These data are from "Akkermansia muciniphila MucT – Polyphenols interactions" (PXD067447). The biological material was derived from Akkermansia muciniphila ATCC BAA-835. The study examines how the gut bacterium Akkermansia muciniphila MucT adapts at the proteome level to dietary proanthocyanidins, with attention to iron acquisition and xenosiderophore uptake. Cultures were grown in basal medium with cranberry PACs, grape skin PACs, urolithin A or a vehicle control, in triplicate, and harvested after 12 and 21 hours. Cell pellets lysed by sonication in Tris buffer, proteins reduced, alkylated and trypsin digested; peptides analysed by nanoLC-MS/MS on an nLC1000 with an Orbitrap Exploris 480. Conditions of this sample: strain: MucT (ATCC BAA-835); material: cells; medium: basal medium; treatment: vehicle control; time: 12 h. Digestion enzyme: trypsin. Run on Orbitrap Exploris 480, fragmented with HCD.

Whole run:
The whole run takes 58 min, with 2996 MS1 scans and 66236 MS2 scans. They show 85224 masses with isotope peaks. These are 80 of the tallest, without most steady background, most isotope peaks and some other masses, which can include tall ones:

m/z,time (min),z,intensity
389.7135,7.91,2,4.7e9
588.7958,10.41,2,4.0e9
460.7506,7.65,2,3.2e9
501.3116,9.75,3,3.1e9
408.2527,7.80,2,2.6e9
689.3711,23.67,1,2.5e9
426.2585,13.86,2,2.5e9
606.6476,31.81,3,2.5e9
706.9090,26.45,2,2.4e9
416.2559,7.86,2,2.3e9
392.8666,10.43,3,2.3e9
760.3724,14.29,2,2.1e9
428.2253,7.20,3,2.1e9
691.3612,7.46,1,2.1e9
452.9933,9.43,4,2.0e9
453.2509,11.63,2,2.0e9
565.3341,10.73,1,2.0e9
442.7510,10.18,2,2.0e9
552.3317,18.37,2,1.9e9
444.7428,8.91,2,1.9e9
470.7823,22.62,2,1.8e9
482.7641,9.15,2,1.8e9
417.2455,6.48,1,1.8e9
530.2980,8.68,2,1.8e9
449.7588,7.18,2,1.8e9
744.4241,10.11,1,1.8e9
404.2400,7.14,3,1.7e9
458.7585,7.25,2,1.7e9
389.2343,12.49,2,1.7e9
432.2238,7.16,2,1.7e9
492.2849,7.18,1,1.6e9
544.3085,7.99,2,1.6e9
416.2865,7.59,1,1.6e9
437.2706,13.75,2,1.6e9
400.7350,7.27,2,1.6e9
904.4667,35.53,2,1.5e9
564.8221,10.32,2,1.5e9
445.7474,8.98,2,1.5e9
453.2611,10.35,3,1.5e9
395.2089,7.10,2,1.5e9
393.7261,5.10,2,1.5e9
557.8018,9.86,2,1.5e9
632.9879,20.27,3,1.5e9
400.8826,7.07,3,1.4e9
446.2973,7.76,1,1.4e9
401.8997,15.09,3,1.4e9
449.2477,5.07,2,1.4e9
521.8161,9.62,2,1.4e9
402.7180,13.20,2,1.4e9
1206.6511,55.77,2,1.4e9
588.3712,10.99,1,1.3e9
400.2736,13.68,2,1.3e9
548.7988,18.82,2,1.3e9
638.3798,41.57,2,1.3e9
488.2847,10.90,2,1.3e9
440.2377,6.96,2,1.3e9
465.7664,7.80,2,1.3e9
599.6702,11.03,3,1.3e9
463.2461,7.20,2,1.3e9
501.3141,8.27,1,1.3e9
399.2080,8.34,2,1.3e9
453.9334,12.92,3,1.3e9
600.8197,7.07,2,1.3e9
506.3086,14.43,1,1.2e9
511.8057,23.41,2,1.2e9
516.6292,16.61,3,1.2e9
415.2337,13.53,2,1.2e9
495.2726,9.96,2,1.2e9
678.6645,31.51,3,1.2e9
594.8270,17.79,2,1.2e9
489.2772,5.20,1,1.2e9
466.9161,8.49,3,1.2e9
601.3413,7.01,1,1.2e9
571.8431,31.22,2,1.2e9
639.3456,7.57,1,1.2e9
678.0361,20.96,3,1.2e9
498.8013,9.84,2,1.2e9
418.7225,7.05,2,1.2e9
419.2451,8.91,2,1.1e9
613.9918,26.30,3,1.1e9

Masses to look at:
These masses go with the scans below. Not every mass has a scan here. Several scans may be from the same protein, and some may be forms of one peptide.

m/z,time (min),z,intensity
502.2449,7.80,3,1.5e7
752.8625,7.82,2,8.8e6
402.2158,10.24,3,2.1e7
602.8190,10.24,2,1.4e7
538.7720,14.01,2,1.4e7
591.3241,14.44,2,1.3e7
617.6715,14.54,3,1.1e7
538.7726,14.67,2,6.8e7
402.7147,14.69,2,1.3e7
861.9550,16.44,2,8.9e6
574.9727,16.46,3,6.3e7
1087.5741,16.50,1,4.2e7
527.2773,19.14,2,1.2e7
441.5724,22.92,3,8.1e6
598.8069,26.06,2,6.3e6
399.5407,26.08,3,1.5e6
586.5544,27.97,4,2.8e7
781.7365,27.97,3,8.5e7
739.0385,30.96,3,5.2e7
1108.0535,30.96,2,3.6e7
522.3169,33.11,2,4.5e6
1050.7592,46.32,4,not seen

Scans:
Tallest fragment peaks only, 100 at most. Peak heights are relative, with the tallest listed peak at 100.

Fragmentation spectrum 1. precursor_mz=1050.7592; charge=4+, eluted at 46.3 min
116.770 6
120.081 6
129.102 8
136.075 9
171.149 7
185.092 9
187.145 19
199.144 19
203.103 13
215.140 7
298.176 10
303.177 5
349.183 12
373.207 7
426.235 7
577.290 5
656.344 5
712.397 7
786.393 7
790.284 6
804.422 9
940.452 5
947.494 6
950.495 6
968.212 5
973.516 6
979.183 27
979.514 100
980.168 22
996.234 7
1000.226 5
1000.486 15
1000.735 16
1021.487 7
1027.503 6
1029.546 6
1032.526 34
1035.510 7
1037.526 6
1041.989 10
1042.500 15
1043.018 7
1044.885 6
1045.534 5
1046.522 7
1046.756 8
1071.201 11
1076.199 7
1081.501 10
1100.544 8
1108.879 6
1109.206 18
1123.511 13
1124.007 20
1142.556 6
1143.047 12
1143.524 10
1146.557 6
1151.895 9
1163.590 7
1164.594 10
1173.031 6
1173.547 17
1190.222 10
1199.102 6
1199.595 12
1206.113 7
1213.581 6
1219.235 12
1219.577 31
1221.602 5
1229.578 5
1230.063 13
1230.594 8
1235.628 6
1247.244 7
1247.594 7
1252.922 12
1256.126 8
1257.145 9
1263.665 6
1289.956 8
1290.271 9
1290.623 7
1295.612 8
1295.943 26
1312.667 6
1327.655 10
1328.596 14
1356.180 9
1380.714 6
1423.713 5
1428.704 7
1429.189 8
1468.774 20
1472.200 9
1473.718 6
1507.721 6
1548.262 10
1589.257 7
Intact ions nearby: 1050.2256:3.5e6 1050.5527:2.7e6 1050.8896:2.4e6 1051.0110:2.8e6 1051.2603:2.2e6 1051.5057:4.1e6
What it could be:
* TTIGATSDENDPNATGWLRPETAQSIFCQYKNILDSSR | fairly confident, 90%
Peak labels: imm(F) 120.081, imm(Y) 136.075, b2-H2O 185.092, b2 203.103, b3-H2O 298.176, y3 349.183, b4 373.207, b5-H2O 426.235, y5 577.290, y7 804.422, y36^4 1000.226, y27^3 1032.526, y18-H2O^2 1043.018, y19^2 1100.544, y29^3 1108.879, y29^3 13C 1109.206, y30^3 1151.895, y31^3 1190.222, y32^3 1219.235, y32^3 13C 1219.577, y33^3 1252.922, y35^3 1295.612, y35^3 13C 1295.943, b27-NH3^2 1429.189, y12 1473.718, y27^2 1548.262

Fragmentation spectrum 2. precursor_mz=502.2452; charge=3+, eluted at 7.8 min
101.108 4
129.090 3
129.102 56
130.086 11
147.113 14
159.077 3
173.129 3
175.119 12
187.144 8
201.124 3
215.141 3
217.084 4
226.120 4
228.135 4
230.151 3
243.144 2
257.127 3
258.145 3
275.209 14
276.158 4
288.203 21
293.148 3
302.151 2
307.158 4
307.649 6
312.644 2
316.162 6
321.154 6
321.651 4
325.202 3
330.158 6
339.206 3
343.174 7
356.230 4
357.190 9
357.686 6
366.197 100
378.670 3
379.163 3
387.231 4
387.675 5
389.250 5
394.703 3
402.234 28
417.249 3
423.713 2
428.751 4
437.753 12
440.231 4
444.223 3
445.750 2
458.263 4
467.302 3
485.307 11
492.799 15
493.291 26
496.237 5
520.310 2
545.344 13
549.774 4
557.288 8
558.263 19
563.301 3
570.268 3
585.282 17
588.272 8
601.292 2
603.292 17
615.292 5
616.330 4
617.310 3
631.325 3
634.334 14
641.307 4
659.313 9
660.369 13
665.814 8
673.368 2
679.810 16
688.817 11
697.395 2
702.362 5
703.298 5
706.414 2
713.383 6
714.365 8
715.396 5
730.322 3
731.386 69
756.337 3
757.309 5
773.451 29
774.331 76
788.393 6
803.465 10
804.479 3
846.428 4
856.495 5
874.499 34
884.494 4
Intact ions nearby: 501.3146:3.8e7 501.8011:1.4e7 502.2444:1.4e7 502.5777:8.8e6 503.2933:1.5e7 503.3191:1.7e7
What it could be:
* ADRTNTDPARMEK | confident, 99%
Peak labels: imm(K) 101.108, y1-H2O 129.102, y1-NH3 130.086, y1 147.113, a2 159.077, int TD 217.084, y2-H2O 258.145, y2 276.158, b6-H2O^2 321.154, b6-NH3^2 321.651, int PAR 325.202, b6^2 330.158, b3 343.174, y6-H2O^2 357.190, y6-NH3^2 357.686, y6^2 366.197, b7-H2O^2 378.670, b7-NH3^2 379.163, b7^2 387.675, y7^2 423.713, b4 444.223, parent-H2O^3 496.237, b10^2 549.774, b5 558.263, y4 563.301, int PARME 585.282, b11^2 615.292, y5-H2O 616.330, y5-NH3 617.310, y5 634.334, b6-H2O 641.307, b6 659.313, b12^2 679.810, y6-H2O 713.383, y6-NH3 714.365, y6 731.386, b7-H2O 756.337, b7-NH3 757.309, b7 774.331, y7 846.428

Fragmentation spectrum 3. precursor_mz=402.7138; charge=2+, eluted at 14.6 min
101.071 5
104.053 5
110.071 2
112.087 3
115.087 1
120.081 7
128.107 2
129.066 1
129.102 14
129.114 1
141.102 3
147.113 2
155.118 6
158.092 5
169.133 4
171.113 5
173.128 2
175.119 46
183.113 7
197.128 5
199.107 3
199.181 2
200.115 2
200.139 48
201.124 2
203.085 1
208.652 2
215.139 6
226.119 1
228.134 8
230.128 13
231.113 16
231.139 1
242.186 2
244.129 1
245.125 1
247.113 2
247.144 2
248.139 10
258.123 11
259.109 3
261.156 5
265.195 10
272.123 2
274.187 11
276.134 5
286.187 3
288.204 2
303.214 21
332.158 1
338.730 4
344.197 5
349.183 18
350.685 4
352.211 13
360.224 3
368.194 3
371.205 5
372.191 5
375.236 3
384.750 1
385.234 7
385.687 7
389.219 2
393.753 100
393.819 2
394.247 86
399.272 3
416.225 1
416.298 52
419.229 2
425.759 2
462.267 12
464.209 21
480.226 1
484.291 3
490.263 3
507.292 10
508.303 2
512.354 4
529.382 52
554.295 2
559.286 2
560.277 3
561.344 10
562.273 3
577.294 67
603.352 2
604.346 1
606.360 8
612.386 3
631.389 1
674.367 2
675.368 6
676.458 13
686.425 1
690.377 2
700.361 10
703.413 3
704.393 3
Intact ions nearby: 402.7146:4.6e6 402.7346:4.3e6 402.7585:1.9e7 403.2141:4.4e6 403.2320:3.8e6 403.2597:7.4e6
What it could be:
* NILDSSR | tentative, 50%
* NLLDSSR | tentative, 50%
The sequence fits with Ile and with Leu.
Peak labels (top candidate): imm(R-NH3) 112.087, imm(R) 129.114, y1-NH3 158.092, y1 175.119, a2 200.139, b2 228.134, y2-NH3 245.125, y3-NH3 332.158, y3 349.183, y4 464.209, y5-H2O 559.286, y5 577.294, y6 690.377
Likely co-fragmented peptide: TPVFVNK/2 at m/z 402.73, with y1 147.113, b2 199.107, y2 261.156, y3 360.224, y4 507.292, y5 606.360, y6 703.413

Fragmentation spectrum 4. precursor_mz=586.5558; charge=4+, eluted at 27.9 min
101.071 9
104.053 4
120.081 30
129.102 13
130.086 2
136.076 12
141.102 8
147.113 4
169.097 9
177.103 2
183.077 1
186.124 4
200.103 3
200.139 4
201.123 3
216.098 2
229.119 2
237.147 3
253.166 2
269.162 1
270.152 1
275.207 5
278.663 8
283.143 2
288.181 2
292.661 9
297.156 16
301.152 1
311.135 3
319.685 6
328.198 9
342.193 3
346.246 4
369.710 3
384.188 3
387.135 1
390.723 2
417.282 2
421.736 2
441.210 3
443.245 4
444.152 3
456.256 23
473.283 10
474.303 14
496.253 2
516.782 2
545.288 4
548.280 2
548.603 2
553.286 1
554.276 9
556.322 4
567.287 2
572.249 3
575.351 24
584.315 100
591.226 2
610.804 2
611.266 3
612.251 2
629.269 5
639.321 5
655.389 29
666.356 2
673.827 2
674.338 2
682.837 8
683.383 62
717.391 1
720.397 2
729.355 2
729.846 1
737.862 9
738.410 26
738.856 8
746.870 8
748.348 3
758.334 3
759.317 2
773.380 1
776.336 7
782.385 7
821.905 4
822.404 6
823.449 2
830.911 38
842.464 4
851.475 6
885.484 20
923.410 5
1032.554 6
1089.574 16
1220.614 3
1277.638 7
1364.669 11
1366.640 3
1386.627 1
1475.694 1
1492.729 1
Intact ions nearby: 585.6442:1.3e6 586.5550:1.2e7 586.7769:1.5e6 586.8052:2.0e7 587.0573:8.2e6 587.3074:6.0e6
What it could be:
* LRADQVPAQSGMGFFYTGAAKK | confident, 99%
Peak labels: imm(Q) 101.071, imm(M) 104.053, imm(F) 120.081, y1-H2O 129.102, y1-NH3 130.086, imm(Y) 136.076, int PA-CO 141.102, y1 147.113, int PA 169.097, int AQ 200.103, int AK 200.139, int QS 216.098, b2-NH3 253.166, y2 275.207, y6^2 288.181, b5^2 292.661, int PAQ 297.156, int TGAA 301.152, int GAAK 328.198, b6^2 342.193, y3 346.246, y7^2 369.710, int PAQS 384.188, b7^2 390.723, y4 417.282, int PAQSG 441.210, y8^2 443.245, b4 456.256, y5 474.303, y9^2 516.782, y10^2 545.288, b11-H2O^2 553.286, y16^3 554.276, a5 556.322, b5-NH3 567.287, int PAQSGM 572.249, y6 575.351, b5 584.315, y12^2 639.321, a6 655.389, b6-NH3 666.356, y13-H2O^2 673.827, y13^2 682.837, b6 683.383, y7-H2O 720.397, y14-H2O^2 737.862, y7 738.410, y14^2 746.870, y15-H2O^2 773.380, y15^2 782.385, y16-H2O^2 821.905, y16-NH3^2 822.404, y16^2 830.911, b8 851.475, y8 885.484, y9 1032.554, y10 1089.574, y11 1220.614, y12 1277.638, y13 1364.669, y14-NH3 1475.694, y14 1492.729

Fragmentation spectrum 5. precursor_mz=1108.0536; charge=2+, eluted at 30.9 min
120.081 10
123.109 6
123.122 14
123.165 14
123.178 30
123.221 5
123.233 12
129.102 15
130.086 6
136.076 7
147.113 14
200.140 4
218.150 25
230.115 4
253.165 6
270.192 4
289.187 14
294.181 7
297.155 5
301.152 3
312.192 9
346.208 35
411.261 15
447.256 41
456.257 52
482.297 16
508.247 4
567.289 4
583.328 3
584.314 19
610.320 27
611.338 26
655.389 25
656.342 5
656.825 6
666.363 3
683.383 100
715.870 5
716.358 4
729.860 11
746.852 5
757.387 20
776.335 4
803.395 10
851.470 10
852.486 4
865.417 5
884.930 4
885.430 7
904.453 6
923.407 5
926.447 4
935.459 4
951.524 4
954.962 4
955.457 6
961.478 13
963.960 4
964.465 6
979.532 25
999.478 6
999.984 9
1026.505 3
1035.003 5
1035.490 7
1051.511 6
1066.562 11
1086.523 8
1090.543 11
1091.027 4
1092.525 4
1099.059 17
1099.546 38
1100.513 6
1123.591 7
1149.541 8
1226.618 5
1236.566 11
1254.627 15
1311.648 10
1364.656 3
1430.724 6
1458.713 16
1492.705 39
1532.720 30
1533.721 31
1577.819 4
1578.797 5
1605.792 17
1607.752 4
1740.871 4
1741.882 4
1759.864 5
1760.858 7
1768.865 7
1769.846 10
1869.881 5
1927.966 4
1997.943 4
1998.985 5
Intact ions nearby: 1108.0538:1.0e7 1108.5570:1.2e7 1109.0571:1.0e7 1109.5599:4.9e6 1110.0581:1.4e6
Compared with scan 4, this peptide measures about 128.10 Da lighter. Shared peaks include scan 4's b4, b5, b6, b8 and y1. Shifted by that mass: scan 4's y3 to 218.150 (y2 here), y4 to 289.187 (y3 here), y5 to 346.208 (y4 here), y6 to 447.256 (y5 here), y7 to 610.320 (y6 here).
What it could be:
* LRADQVPAQSGMGFFYTGAAK | confident, 99%
Peak labels: imm(F) 120.081, y1-H2O 129.102, y1-NH3 130.086, imm(Y) 136.076, y1 147.113, y2-H2O 200.140, y2 218.150, int TGA 230.115, b2-NH3 253.165, b2 270.192, y3 289.187, int PAQ 297.155, int TGAA 301.152, y4 346.208, y5 447.256, b4 456.257, b5-NH3 567.289, b5 584.314, y6 610.320, a6 655.389, b6-NH3 666.363, b6 683.383, b14^2 729.860, y7 757.387, b15^2 803.395, b8 851.470, b16^2 884.930, b16^2 13C 885.430, y8 904.453, b17-H2O^2 926.447, b17^2 935.459, b18-H2O^2 954.962, b18-NH3^2 955.457, y9 961.478, b18^2 963.960, b18^2 13C 964.465, b9 979.532, b19^2 999.478, b19^2 13C 999.984, b20^2 1035.003, y20^2 1051.511, b10 1066.562, y10 1092.525, parent-NH3^2 1099.546, b11 1123.591, y11 1149.541, y12 1236.566, b12 1254.627, b13 1311.648, a14 1430.724, b14 1458.713, y15 1532.720, y15 13C 1533.721, b15 1605.792, b17 1869.881, b19 1997.943

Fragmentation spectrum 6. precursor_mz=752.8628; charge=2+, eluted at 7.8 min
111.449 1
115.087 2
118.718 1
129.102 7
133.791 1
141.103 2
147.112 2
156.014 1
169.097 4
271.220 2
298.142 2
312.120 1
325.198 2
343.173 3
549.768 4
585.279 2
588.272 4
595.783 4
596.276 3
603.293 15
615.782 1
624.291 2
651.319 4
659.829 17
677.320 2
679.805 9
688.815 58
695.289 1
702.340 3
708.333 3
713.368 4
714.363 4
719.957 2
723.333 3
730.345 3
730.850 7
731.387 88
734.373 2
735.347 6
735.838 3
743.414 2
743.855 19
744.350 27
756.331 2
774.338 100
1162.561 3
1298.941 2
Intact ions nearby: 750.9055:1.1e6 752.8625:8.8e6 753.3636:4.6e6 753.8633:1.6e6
Same neutral mass as scan 2, at another charge and at about the same time. Shared peaks include that scan's b3, b7, b10^2, b12^2, y1 and y6.
What it could be:
* ADRTNTDPARMEK | fairly confident, 90%
Peak labels: y1-H2O 129.102, int PA-CO 141.103, y1 147.112, int PA 169.097, int PAR 325.198, b3 343.173, b10^2 549.768, int PARME 585.279, y11-NH3^2 651.319, y11^2 659.829, b12^2 679.805, y12-H2O^2 708.333, y6-NH3 714.363, y6 731.387, parent-H2O^2 743.855, parent-NH3^2 744.350, b7-H2O 756.331, b7 774.338, y10 1162.561

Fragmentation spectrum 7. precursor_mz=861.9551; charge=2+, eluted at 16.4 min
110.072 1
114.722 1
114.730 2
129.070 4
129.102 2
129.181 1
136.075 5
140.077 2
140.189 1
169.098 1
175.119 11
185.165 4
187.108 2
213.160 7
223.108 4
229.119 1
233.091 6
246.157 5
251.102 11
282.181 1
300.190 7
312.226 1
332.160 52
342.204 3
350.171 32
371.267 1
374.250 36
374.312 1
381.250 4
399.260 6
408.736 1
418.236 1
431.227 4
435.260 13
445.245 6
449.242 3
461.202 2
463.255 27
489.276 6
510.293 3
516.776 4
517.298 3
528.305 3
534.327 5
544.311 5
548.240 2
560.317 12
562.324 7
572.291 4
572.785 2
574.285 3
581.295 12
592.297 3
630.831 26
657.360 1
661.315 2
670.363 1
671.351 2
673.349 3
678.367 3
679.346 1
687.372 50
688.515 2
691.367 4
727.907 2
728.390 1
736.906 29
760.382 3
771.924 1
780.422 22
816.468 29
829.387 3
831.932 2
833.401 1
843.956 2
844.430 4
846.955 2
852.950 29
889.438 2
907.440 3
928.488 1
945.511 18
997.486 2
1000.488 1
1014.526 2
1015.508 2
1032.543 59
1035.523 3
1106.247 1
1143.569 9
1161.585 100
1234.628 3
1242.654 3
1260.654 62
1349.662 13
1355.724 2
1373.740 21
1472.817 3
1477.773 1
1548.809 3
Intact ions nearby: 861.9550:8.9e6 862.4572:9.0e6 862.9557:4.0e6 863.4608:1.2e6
What it could be:
* YSVLVESEKQADKAR | confident, 99%
Peak labels: imm(Y) 136.075, int SV-H2O 169.098, y1 175.119, int VL-CO 185.165, int SV 187.108, int VL 213.160, a2 223.108, int VE 229.119, b2-H2O 233.091, y2 246.157, b2 251.102, int SVL-H2O 282.181, int SVL 300.190, int VLV 312.226, b3-H2O 332.160, int LVE 342.204, b3 350.171, y3 374.250, int SVLV 399.260, y7^2 408.736, a4 435.260, b4-H2O 445.245, b4 463.255, y4 489.276, y9^2 516.776, a5 534.327, b5-H2O 544.311, y5 560.317, b5 562.324, y10-H2O^2 572.291, y10-NH3^2 572.785, y10^2 581.295, y11^2 630.831, y6-H2O 670.363, y6-NH3 671.351, b6-H2O 673.349, y12-H2O^2 678.367, y12^2 687.372, b6 691.367, y13-H2O^2 727.907, y13-NH3^2 728.390, y13^2 736.906, b7-H2O 760.382, y14^2 780.422, y7 816.468, parent-H2O^2 852.950, b8-H2O 889.438, b8 907.440, y8-NH3 928.488, y8 945.511, y9-H2O 1014.526, y9-NH3 1015.508, y9 1032.543, y10-H2O 1143.569, y10 1161.585, b11 1234.628, y11-H2O 1242.654, y11 1260.654, b12 1349.662, y12-H2O 1355.724, y12 1373.740, y13 1472.817

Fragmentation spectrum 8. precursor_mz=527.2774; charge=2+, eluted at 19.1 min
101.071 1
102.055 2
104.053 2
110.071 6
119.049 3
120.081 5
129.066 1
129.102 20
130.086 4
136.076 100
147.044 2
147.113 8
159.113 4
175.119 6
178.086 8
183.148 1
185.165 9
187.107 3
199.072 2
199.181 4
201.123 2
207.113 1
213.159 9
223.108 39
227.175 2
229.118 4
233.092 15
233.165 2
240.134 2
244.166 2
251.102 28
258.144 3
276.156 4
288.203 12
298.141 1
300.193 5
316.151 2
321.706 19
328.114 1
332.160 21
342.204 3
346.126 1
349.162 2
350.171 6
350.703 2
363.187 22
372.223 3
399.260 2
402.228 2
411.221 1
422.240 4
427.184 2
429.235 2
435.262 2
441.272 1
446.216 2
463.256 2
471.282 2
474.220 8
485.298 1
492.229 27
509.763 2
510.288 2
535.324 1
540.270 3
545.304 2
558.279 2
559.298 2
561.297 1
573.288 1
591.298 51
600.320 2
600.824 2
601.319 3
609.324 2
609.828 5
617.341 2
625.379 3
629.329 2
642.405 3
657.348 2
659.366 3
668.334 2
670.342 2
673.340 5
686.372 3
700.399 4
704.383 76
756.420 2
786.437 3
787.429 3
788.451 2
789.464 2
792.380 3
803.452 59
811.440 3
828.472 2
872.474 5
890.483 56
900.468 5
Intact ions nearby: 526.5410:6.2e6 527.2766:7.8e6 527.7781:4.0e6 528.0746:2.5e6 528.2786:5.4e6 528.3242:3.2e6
Against scan 7, the neutral mass is about 669.36 Da lighter. Recurring here: scan 7's b2, b3 and b4. Moved by the same mass: scan 7's y7 to 147.113 (y1 here), y8 to 276.156 (y2 here), y9 to 363.187 (y3 here), y10 to 492.229 (y4 here), y11 to 591.298 (y5 here).
What it could be:
* YSVLVESEK | confident, 99%
Peak labels: imm(E) 102.055, y1-H2O 129.102, y1-NH3 130.086, imm(Y) 136.076, y1 147.113, int SV-CO 159.113, int VL-CO 185.165, int SV 187.107, int VE-CO 201.123, int VL 213.159, a2 223.108, int VE 229.118, b2-H2O 233.092, b2 251.102, y2-H2O 258.144, y2 276.156, int VES-H2O 298.141, int SVL 300.193, int VES 316.151, int ESE-H2O 328.114, b3-H2O 332.160, int LVE 342.204, int ESE 346.126, b3 350.171, y3 363.187, int SVLV 399.260, y7^2 402.228, int LVES 429.235, a4 435.262, int VLVE 441.272, b4 463.256, y4-H2O 474.220, y4 492.229, y5-H2O 573.288, y5 591.298, y6-H2O 686.372, y6 704.383, y7 803.452, y8-H2O 872.474, y8 890.483
Likely co-fragmented peptide: NHPPLNLVEATQKKEDIR/4 at m/z 526.29, with y1 175.119, y2 288.203, b3 349.162, b4 446.216, b5 559.298, b6 673.340

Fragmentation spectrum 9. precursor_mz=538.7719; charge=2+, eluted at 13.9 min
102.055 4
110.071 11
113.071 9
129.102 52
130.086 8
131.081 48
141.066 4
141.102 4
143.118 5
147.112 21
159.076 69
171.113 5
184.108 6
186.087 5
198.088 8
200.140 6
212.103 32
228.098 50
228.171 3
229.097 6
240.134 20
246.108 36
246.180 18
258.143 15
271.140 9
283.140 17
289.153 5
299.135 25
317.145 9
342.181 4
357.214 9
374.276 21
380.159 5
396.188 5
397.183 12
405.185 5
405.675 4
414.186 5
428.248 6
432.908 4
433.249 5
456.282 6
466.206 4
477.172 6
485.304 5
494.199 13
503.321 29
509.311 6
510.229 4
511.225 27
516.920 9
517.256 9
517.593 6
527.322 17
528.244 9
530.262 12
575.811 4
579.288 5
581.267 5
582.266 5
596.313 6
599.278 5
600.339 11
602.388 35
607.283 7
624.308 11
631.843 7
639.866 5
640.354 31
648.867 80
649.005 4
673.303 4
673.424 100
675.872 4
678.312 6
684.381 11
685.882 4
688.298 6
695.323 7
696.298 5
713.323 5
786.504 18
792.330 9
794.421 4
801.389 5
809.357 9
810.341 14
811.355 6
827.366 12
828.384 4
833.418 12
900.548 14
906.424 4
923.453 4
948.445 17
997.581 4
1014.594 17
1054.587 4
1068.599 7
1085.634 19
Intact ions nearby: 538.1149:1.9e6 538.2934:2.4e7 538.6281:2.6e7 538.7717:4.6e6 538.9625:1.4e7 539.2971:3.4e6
What it could be:
* KDGSWNIEK | fairly confident, 90%
Peak labels: imm(E) 102.055, y1-H2O 129.102, y1-NH3 130.086, y1 147.112, y2-H2O 258.143, b3-H2O 283.140, y8-NH3^2 466.206, parent-NH3^2 530.262, b6 688.298, b7 801.389, y7 833.418, y8 948.445
Likely co-fragmented peptide: TGSAPNANNIAVEKVK/3 at m/z 538.29, with b2 159.076, b3 246.108, y2 246.180, b4 317.145, y3 374.276, y4 503.321, b6 528.244, b7 599.278, y5 602.388, y6 673.424, b8 713.323, y7 786.504, b9 827.366, y8 900.548, y9 1014.594, y10 1085.634

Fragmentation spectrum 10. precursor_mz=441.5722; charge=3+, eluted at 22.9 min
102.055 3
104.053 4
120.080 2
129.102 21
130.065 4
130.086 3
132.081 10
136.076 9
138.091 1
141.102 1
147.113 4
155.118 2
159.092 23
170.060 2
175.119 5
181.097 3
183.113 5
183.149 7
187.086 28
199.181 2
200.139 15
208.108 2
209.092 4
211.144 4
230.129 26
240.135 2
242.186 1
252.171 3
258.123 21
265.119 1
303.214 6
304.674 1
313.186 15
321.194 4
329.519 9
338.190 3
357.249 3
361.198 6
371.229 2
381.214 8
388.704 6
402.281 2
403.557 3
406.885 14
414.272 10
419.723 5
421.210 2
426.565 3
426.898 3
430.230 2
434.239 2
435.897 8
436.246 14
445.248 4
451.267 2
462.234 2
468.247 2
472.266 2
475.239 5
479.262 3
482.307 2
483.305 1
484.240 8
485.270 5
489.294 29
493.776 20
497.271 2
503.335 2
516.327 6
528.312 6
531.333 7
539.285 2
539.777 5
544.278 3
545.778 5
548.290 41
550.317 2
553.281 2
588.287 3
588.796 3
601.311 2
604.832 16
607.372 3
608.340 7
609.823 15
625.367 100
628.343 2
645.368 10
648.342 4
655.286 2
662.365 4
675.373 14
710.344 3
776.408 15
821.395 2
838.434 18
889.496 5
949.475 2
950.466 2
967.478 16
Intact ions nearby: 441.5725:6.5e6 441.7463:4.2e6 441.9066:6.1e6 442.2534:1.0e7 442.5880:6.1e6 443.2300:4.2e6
What it could be:
* NLKEYWWRK | confident, 99%
Peak labels: imm(E) 102.055, y1-H2O 129.102, y1-NH3 130.086, imm(Y) 136.076, y1 147.113, imm(W) 159.092, a2 200.139, y2 303.214, y4^2 338.190, int LKE 371.229, y8^3 403.557, y5^2 419.723, int KEY 421.210, parent-NH3^3 435.897, b4-NH3 468.247, y3-NH3 472.266, y6-H2O^2 475.239, y6^2 484.240, b4 485.270, y3 489.294, y7-H2O^2 539.285, y7-NH3^2 539.777, y7^2 548.290, b8^2 588.796, y8^2 604.832, b5 648.342, y4 675.373, y5 838.434, y6-H2O 949.475, y6 967.478
Likely co-fragmented peptide: QPIPLMENVKR/3 at m/z 442.25, with y1 175.119, y3 402.281, y4 516.327, y5 645.368, y6 776.408, y7 889.496

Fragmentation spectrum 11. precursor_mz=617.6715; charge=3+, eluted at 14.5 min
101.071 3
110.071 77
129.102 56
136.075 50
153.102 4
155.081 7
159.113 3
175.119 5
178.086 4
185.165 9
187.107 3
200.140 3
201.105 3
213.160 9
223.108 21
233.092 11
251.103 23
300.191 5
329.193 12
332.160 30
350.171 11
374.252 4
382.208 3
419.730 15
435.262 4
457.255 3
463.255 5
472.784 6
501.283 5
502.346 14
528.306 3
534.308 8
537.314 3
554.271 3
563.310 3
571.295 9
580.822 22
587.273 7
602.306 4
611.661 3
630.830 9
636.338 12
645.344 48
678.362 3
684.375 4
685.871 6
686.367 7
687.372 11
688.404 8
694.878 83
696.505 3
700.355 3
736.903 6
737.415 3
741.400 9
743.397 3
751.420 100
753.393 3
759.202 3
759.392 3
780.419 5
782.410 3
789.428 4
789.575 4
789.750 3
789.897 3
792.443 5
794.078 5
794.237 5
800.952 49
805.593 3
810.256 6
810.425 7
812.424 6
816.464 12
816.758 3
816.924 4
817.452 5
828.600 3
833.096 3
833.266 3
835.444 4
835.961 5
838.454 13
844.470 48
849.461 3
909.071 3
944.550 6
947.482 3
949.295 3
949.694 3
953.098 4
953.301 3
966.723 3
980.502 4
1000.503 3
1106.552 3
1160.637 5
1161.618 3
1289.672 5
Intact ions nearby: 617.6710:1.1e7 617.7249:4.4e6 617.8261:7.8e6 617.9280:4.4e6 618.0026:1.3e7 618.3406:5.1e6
Compared with scan 7, the neutral mass is about 128.10 Da heavier. Shared peaks include scan 7's b2, b3 and b4. Shifted by that mass, divided by the ion's charge: scan 7's y2 to 374.252 (y3 here), y3 to 502.346 (y4 here), y5 to 688.404 (y6 here), y7^2 to 472.784 (y8^2 here), y9 to 1160.637 (y10 here).
What it could be:
* YSVLVESEKQADKARK | confident, 99%
Peak labels: imm(Q) 101.071, y1-H2O 129.102, imm(Y) 136.075, int SV-CO 159.113, int VL-CO 185.165, int SV 187.107, int KA 200.140, int VL 213.160, a2 223.108, b2-H2O 233.092, b2 251.103, int SVL 300.191, b3-H2O 332.160, b3 350.171, y3 374.252, a4 435.262, b4 463.255, y8^2 472.784, y13^3 501.283, y4 502.346, y9-H2O^2 528.306, y14^3 534.308, y10^2 580.822, parent-H2O^3 611.661, y11-H2O^2 636.338, y11^2 645.344, y12-H2O^2 685.871, y12-NH3^2 686.367, y6 688.404, y12^2 694.878, y13^2 751.420, y14-NH3^2 792.443, y14^2 800.952, y7 816.464, y15-NH3^2 835.961, y15^2 844.470, y10 1160.637, y11 1289.672

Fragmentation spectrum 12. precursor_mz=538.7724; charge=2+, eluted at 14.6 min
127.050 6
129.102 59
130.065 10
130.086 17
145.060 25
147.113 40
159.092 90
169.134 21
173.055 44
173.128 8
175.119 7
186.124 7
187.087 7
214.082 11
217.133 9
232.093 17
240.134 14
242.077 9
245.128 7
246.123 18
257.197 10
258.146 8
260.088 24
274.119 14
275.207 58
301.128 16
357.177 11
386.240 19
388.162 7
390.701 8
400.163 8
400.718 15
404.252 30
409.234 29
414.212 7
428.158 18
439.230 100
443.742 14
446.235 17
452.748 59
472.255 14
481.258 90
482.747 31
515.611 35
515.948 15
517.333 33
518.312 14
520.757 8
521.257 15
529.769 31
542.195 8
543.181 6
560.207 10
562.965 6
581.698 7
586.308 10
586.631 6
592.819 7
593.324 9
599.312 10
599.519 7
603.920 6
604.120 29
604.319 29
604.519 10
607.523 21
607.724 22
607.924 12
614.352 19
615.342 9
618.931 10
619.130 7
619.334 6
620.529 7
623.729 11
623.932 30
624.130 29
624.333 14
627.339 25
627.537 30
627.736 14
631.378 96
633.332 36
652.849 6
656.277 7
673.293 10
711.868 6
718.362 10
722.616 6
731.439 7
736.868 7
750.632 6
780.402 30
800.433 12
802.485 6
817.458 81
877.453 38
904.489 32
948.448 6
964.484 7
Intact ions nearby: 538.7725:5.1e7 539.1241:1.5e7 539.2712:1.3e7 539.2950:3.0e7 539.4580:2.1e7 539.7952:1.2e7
What it could be:
* DGSWNIEKK | confident, 99%
Peak labels: y1-H2O 129.102, y1-NH3 130.086, a2 145.060, y1 147.113, imm(W) 159.092, b2 173.055, a3 232.093, int EK-H2O 240.134, b3-H2O 242.077, int SW-CO 246.123, y2-H2O 257.197, int EK 258.146, b3 260.088, int SW 274.119, y2 275.207, int WN 301.128, int NIE 357.177, y3-H2O 386.240, int SWN 388.162, y6-NH3^2 400.718, y3 404.252, y6^2 409.234, int WNI 414.212, b4-H2O 428.158, y7-H2O^2 443.742, y7^2 452.748, y8-H2O^2 472.255, y8^2 481.258, y4 517.333, parent-H2O^2 529.769, b5-H2O 542.195, b5-NH3 543.181, b5 560.207, y5-NH3 614.352, y5 631.378, b6 673.293, y6-NH3 800.433, y6 817.458, y7 904.489
Likely co-fragmented peptide: ISPFDSAGKR/2 at m/z 539.29, with y1 175.119, y6 633.332, y7 780.402, y8 877.453, y9 964.484

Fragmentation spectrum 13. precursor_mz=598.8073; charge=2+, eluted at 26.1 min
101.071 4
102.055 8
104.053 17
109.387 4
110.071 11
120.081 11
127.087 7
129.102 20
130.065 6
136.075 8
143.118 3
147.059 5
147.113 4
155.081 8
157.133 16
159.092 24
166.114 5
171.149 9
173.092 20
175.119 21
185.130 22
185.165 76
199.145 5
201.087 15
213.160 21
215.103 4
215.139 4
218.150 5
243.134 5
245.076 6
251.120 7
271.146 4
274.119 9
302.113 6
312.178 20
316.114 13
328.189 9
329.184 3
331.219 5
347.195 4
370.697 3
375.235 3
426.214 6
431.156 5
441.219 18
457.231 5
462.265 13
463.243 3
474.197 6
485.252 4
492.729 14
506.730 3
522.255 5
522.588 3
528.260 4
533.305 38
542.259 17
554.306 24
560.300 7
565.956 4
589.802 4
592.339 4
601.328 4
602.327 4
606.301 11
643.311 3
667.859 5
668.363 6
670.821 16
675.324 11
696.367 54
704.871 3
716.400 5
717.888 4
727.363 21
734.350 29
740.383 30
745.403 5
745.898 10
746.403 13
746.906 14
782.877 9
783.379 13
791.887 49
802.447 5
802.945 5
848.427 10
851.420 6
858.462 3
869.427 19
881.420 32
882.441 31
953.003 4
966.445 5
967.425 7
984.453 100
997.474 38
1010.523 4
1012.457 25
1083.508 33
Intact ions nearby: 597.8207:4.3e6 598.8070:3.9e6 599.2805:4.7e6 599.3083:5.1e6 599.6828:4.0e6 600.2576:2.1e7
What it could be:
* LVDEWLEHR | confident, 99%
Peak labels: imm(E) 102.055, imm(H) 110.071, imm(W) 159.092, y1 175.119, a2 185.165, b2 213.160, y2 312.178, b3 328.189, y5^2 370.697, y6-H2O^2 426.214, int DEW 431.156, y3 441.219, b4 457.231, y7^2 492.729, y8^2 542.259, y4 554.306, parent-H2O^2 589.802, b5 643.311, y5 740.383, y6-H2O 851.420, y6 869.427, y7-H2O 966.445, y7-NH3 967.425, y7 984.453, y8 1083.508

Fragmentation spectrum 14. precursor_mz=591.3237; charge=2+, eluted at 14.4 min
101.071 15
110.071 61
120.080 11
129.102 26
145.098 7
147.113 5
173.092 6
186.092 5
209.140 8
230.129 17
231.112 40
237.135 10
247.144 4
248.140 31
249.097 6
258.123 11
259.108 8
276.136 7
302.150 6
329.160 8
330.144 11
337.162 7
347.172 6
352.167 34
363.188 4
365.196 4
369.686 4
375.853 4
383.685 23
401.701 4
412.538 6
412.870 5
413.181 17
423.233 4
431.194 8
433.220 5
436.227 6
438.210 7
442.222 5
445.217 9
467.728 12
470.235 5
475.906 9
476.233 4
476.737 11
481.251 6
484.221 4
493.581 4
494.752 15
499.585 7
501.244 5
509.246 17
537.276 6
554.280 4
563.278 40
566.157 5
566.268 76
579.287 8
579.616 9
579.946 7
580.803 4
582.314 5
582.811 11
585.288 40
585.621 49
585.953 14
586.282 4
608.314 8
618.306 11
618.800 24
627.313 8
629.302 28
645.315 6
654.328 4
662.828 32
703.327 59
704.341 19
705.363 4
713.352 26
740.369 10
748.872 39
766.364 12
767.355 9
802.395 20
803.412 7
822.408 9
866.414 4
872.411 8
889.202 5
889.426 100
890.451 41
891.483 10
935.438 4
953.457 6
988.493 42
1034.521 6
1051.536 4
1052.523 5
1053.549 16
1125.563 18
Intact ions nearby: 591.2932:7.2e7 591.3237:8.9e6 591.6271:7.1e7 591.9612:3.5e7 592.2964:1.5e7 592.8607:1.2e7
What it could be:
* KYSVLVESEK | fairly confident, 90%
Peak labels: y1-H2O 129.102, y1 147.113, y3 363.188, parent-H2O^2 582.314, parent-NH3^2 582.811, y9 1053.549
Likely co-fragmented peptide: QFATAQHVSVHGYNGR/3 at m/z 591.29, with b2 276.136, b3 347.172, y4 509.246, y5 566.268, y6 703.327, y7 802.395, y8 889.426, y9 988.493

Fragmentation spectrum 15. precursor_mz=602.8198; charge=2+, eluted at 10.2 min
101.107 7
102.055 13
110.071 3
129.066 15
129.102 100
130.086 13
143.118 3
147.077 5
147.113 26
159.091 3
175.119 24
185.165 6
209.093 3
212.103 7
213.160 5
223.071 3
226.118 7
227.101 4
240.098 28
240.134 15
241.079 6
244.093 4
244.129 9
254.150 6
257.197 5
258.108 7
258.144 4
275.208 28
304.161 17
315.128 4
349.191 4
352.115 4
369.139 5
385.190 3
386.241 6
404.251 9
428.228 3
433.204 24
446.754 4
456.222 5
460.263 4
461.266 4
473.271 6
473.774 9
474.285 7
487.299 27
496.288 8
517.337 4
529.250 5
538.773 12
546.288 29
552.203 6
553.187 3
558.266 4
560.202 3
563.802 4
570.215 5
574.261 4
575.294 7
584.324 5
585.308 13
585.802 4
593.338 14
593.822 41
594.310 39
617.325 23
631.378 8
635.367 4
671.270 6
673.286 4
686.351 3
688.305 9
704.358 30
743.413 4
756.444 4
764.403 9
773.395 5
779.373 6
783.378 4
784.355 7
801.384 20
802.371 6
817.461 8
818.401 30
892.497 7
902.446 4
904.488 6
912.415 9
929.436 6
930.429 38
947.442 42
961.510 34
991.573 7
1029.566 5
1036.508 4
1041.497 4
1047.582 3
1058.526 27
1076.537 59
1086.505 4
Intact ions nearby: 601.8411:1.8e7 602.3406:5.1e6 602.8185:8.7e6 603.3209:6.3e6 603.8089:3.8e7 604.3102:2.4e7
Relative to scan 12, this peptide measures about 128.09 Da heavier. The peaks in common include scan 12's y1, y2, y3, y4, y5, y6 and y7. Moved by the same mass: scan 12's b5 to 688.305 (b6 here), b6 to 801.384 (b7 here).
What it could be:
* KDGSWNIEKK | confident, 99%
Peak labels: a1 101.107, imm(E) 102.055, y1-H2O 129.102, y1-NH3 130.086, y1 147.113, imm(W) 159.091, b2-H2O 226.118, b2-NH3 227.101, b2 244.129, y2-H2O 257.197, y2 275.208, y3-H2O 386.241, y3 404.251, y4 517.337, y9^2 538.773, b5 574.261, parent-NH3^2 594.310, y5 631.378, b6 688.305, a7 773.395, b7-H2O 783.378, b7-NH3 784.355, b7 801.384, y6 817.461, y7 904.488, b8-H2O 912.415, b8 930.429, y8 961.510, b9-NH3 1041.497, b9 1058.526, y9 1076.537
Likely co-fragmented peptide: EQENSALEER/2 at m/z 602.78, with y1 175.119, b2 258.108, y2 304.161, y3 433.204, y4 546.288, y5 617.325, y6 704.358, y7 818.401, y8 947.442

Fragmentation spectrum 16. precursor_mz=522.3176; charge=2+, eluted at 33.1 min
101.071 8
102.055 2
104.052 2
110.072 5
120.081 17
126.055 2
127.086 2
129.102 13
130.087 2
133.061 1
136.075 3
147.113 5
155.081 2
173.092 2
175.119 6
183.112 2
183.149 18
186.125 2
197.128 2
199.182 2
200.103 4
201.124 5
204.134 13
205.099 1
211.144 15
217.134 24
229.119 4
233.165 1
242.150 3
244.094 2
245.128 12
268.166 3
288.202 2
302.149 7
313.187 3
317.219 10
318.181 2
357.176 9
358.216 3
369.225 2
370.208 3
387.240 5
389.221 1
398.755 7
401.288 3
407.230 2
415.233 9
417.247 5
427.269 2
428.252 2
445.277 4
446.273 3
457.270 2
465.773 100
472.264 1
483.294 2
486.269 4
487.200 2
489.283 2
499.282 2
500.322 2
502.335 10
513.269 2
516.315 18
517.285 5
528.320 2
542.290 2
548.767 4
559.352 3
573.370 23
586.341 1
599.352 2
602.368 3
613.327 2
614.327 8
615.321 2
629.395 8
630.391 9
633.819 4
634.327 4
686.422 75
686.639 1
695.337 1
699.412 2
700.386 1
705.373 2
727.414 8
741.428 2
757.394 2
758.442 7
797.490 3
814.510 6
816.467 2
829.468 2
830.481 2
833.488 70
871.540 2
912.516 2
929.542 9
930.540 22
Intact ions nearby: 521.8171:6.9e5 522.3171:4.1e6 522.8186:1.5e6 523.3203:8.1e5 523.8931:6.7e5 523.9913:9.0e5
What it could be:
* LPFGIAQIGK | confident, 99%
Peak labels: imm(Q) 101.071, imm(F) 120.081, y1-H2O 129.102, y1-NH3 130.087, y1 147.113, a2 183.149, y2-H2O 186.125, int AQ 200.103, y2 204.134, int FG 205.099, b2 211.144, int PF-CO 217.134, int QI 242.150, int PF 245.128, int PFG 302.149, int IAQ 313.187, y3 317.219, int FGI 318.181, b3 358.216, int GIAQ 370.208, a4 387.240, int FGIA 389.221, b4 415.233, y8^2 417.247, y4-H2O 427.269, y4-NH3 428.252, y4 445.277, y9^2 465.773, int PFGIA 486.269, y5-NH3 499.282, a5 500.322, y5 516.315, b5 528.320, b6 599.352, int PFGIAQ 614.327, y6 629.395, y7 686.422, b7 727.414, y8-NH3 816.467, y8 833.488, y9 930.540

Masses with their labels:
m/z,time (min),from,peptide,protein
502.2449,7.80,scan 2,ADRTNTDPARMEK,glycine--tRNA ligase (B2UMN6)
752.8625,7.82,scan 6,ADRTNTDPARMEK,glycine--tRNA ligase (B2UMN6)
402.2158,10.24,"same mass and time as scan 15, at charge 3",KDGSWNIEKK,glycine--tRNA ligase (B2UMN6)
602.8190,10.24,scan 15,KDGSWNIEKK,glycine--tRNA ligase (B2UMN6)
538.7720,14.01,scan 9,KDGSWNIEK,glycine--tRNA ligase (B2UMN6)
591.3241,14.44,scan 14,KYSVLVESEK,glycine--tRNA ligase (B2UMN6)
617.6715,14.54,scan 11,YSVLVESEKQADKARK,glycine--tRNA ligase (B2UMN6)
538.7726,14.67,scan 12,DGSWNIEKK,glycine--tRNA ligase (B2UMN6)
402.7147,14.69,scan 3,NILDSSR (I or L uncertain),glycine--tRNA ligase (B2UMN6)
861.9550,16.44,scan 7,YSVLVESEKQADKAR,glycine--tRNA ligase (B2UMN6)
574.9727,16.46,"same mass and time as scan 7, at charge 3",YSVLVESEKQADKAR,glycine--tRNA ligase (B2UMN6)
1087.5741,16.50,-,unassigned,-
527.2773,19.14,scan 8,YSVLVESEK,glycine--tRNA ligase (B2UMN6)
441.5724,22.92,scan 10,NLKEYWWRK,glycine--tRNA ligase (B2UMN6)
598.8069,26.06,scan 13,LVDEWLEHR,glycine--tRNA ligase (B2UMN6)
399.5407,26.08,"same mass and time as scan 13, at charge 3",LVDEWLEHR,glycine--tRNA ligase (B2UMN6)
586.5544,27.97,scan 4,LRADQVPAQSGMGFFYTGAAKK,glycine--tRNA ligase (B2UMN6)
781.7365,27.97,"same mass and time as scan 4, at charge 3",LRADQVPAQSGMGFFYTGAAKK,glycine--tRNA ligase (B2UMN6)
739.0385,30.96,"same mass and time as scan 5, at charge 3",LRADQVPAQSGMGFFYTGAAK,glycine--tRNA ligase (B2UMN6)
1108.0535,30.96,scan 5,LRADQVPAQSGMGFFYTGAAK,glycine--tRNA ligase (B2UMN6)
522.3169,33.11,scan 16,LPFGIAQIGK,glycine--tRNA ligase (B2UMN6)
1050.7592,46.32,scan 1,TTIGATSDENDPNATGWLRPETAQSIFCQYKNILDSSR,glycine--tRNA ligase (B2UMN6)

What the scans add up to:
- Scans 1, 2, 3, 4, 5, 6, 7, 8, 9, 10, 11, 12, 13, 14, 15 and 16: 15 peptides of glycine--tRNA ligase (Amuc_1774, B2UMN6). These scans cover residues 2-14, 51-59, 104-150, 205-242, 245-254 and 289-297 of its 525 residues.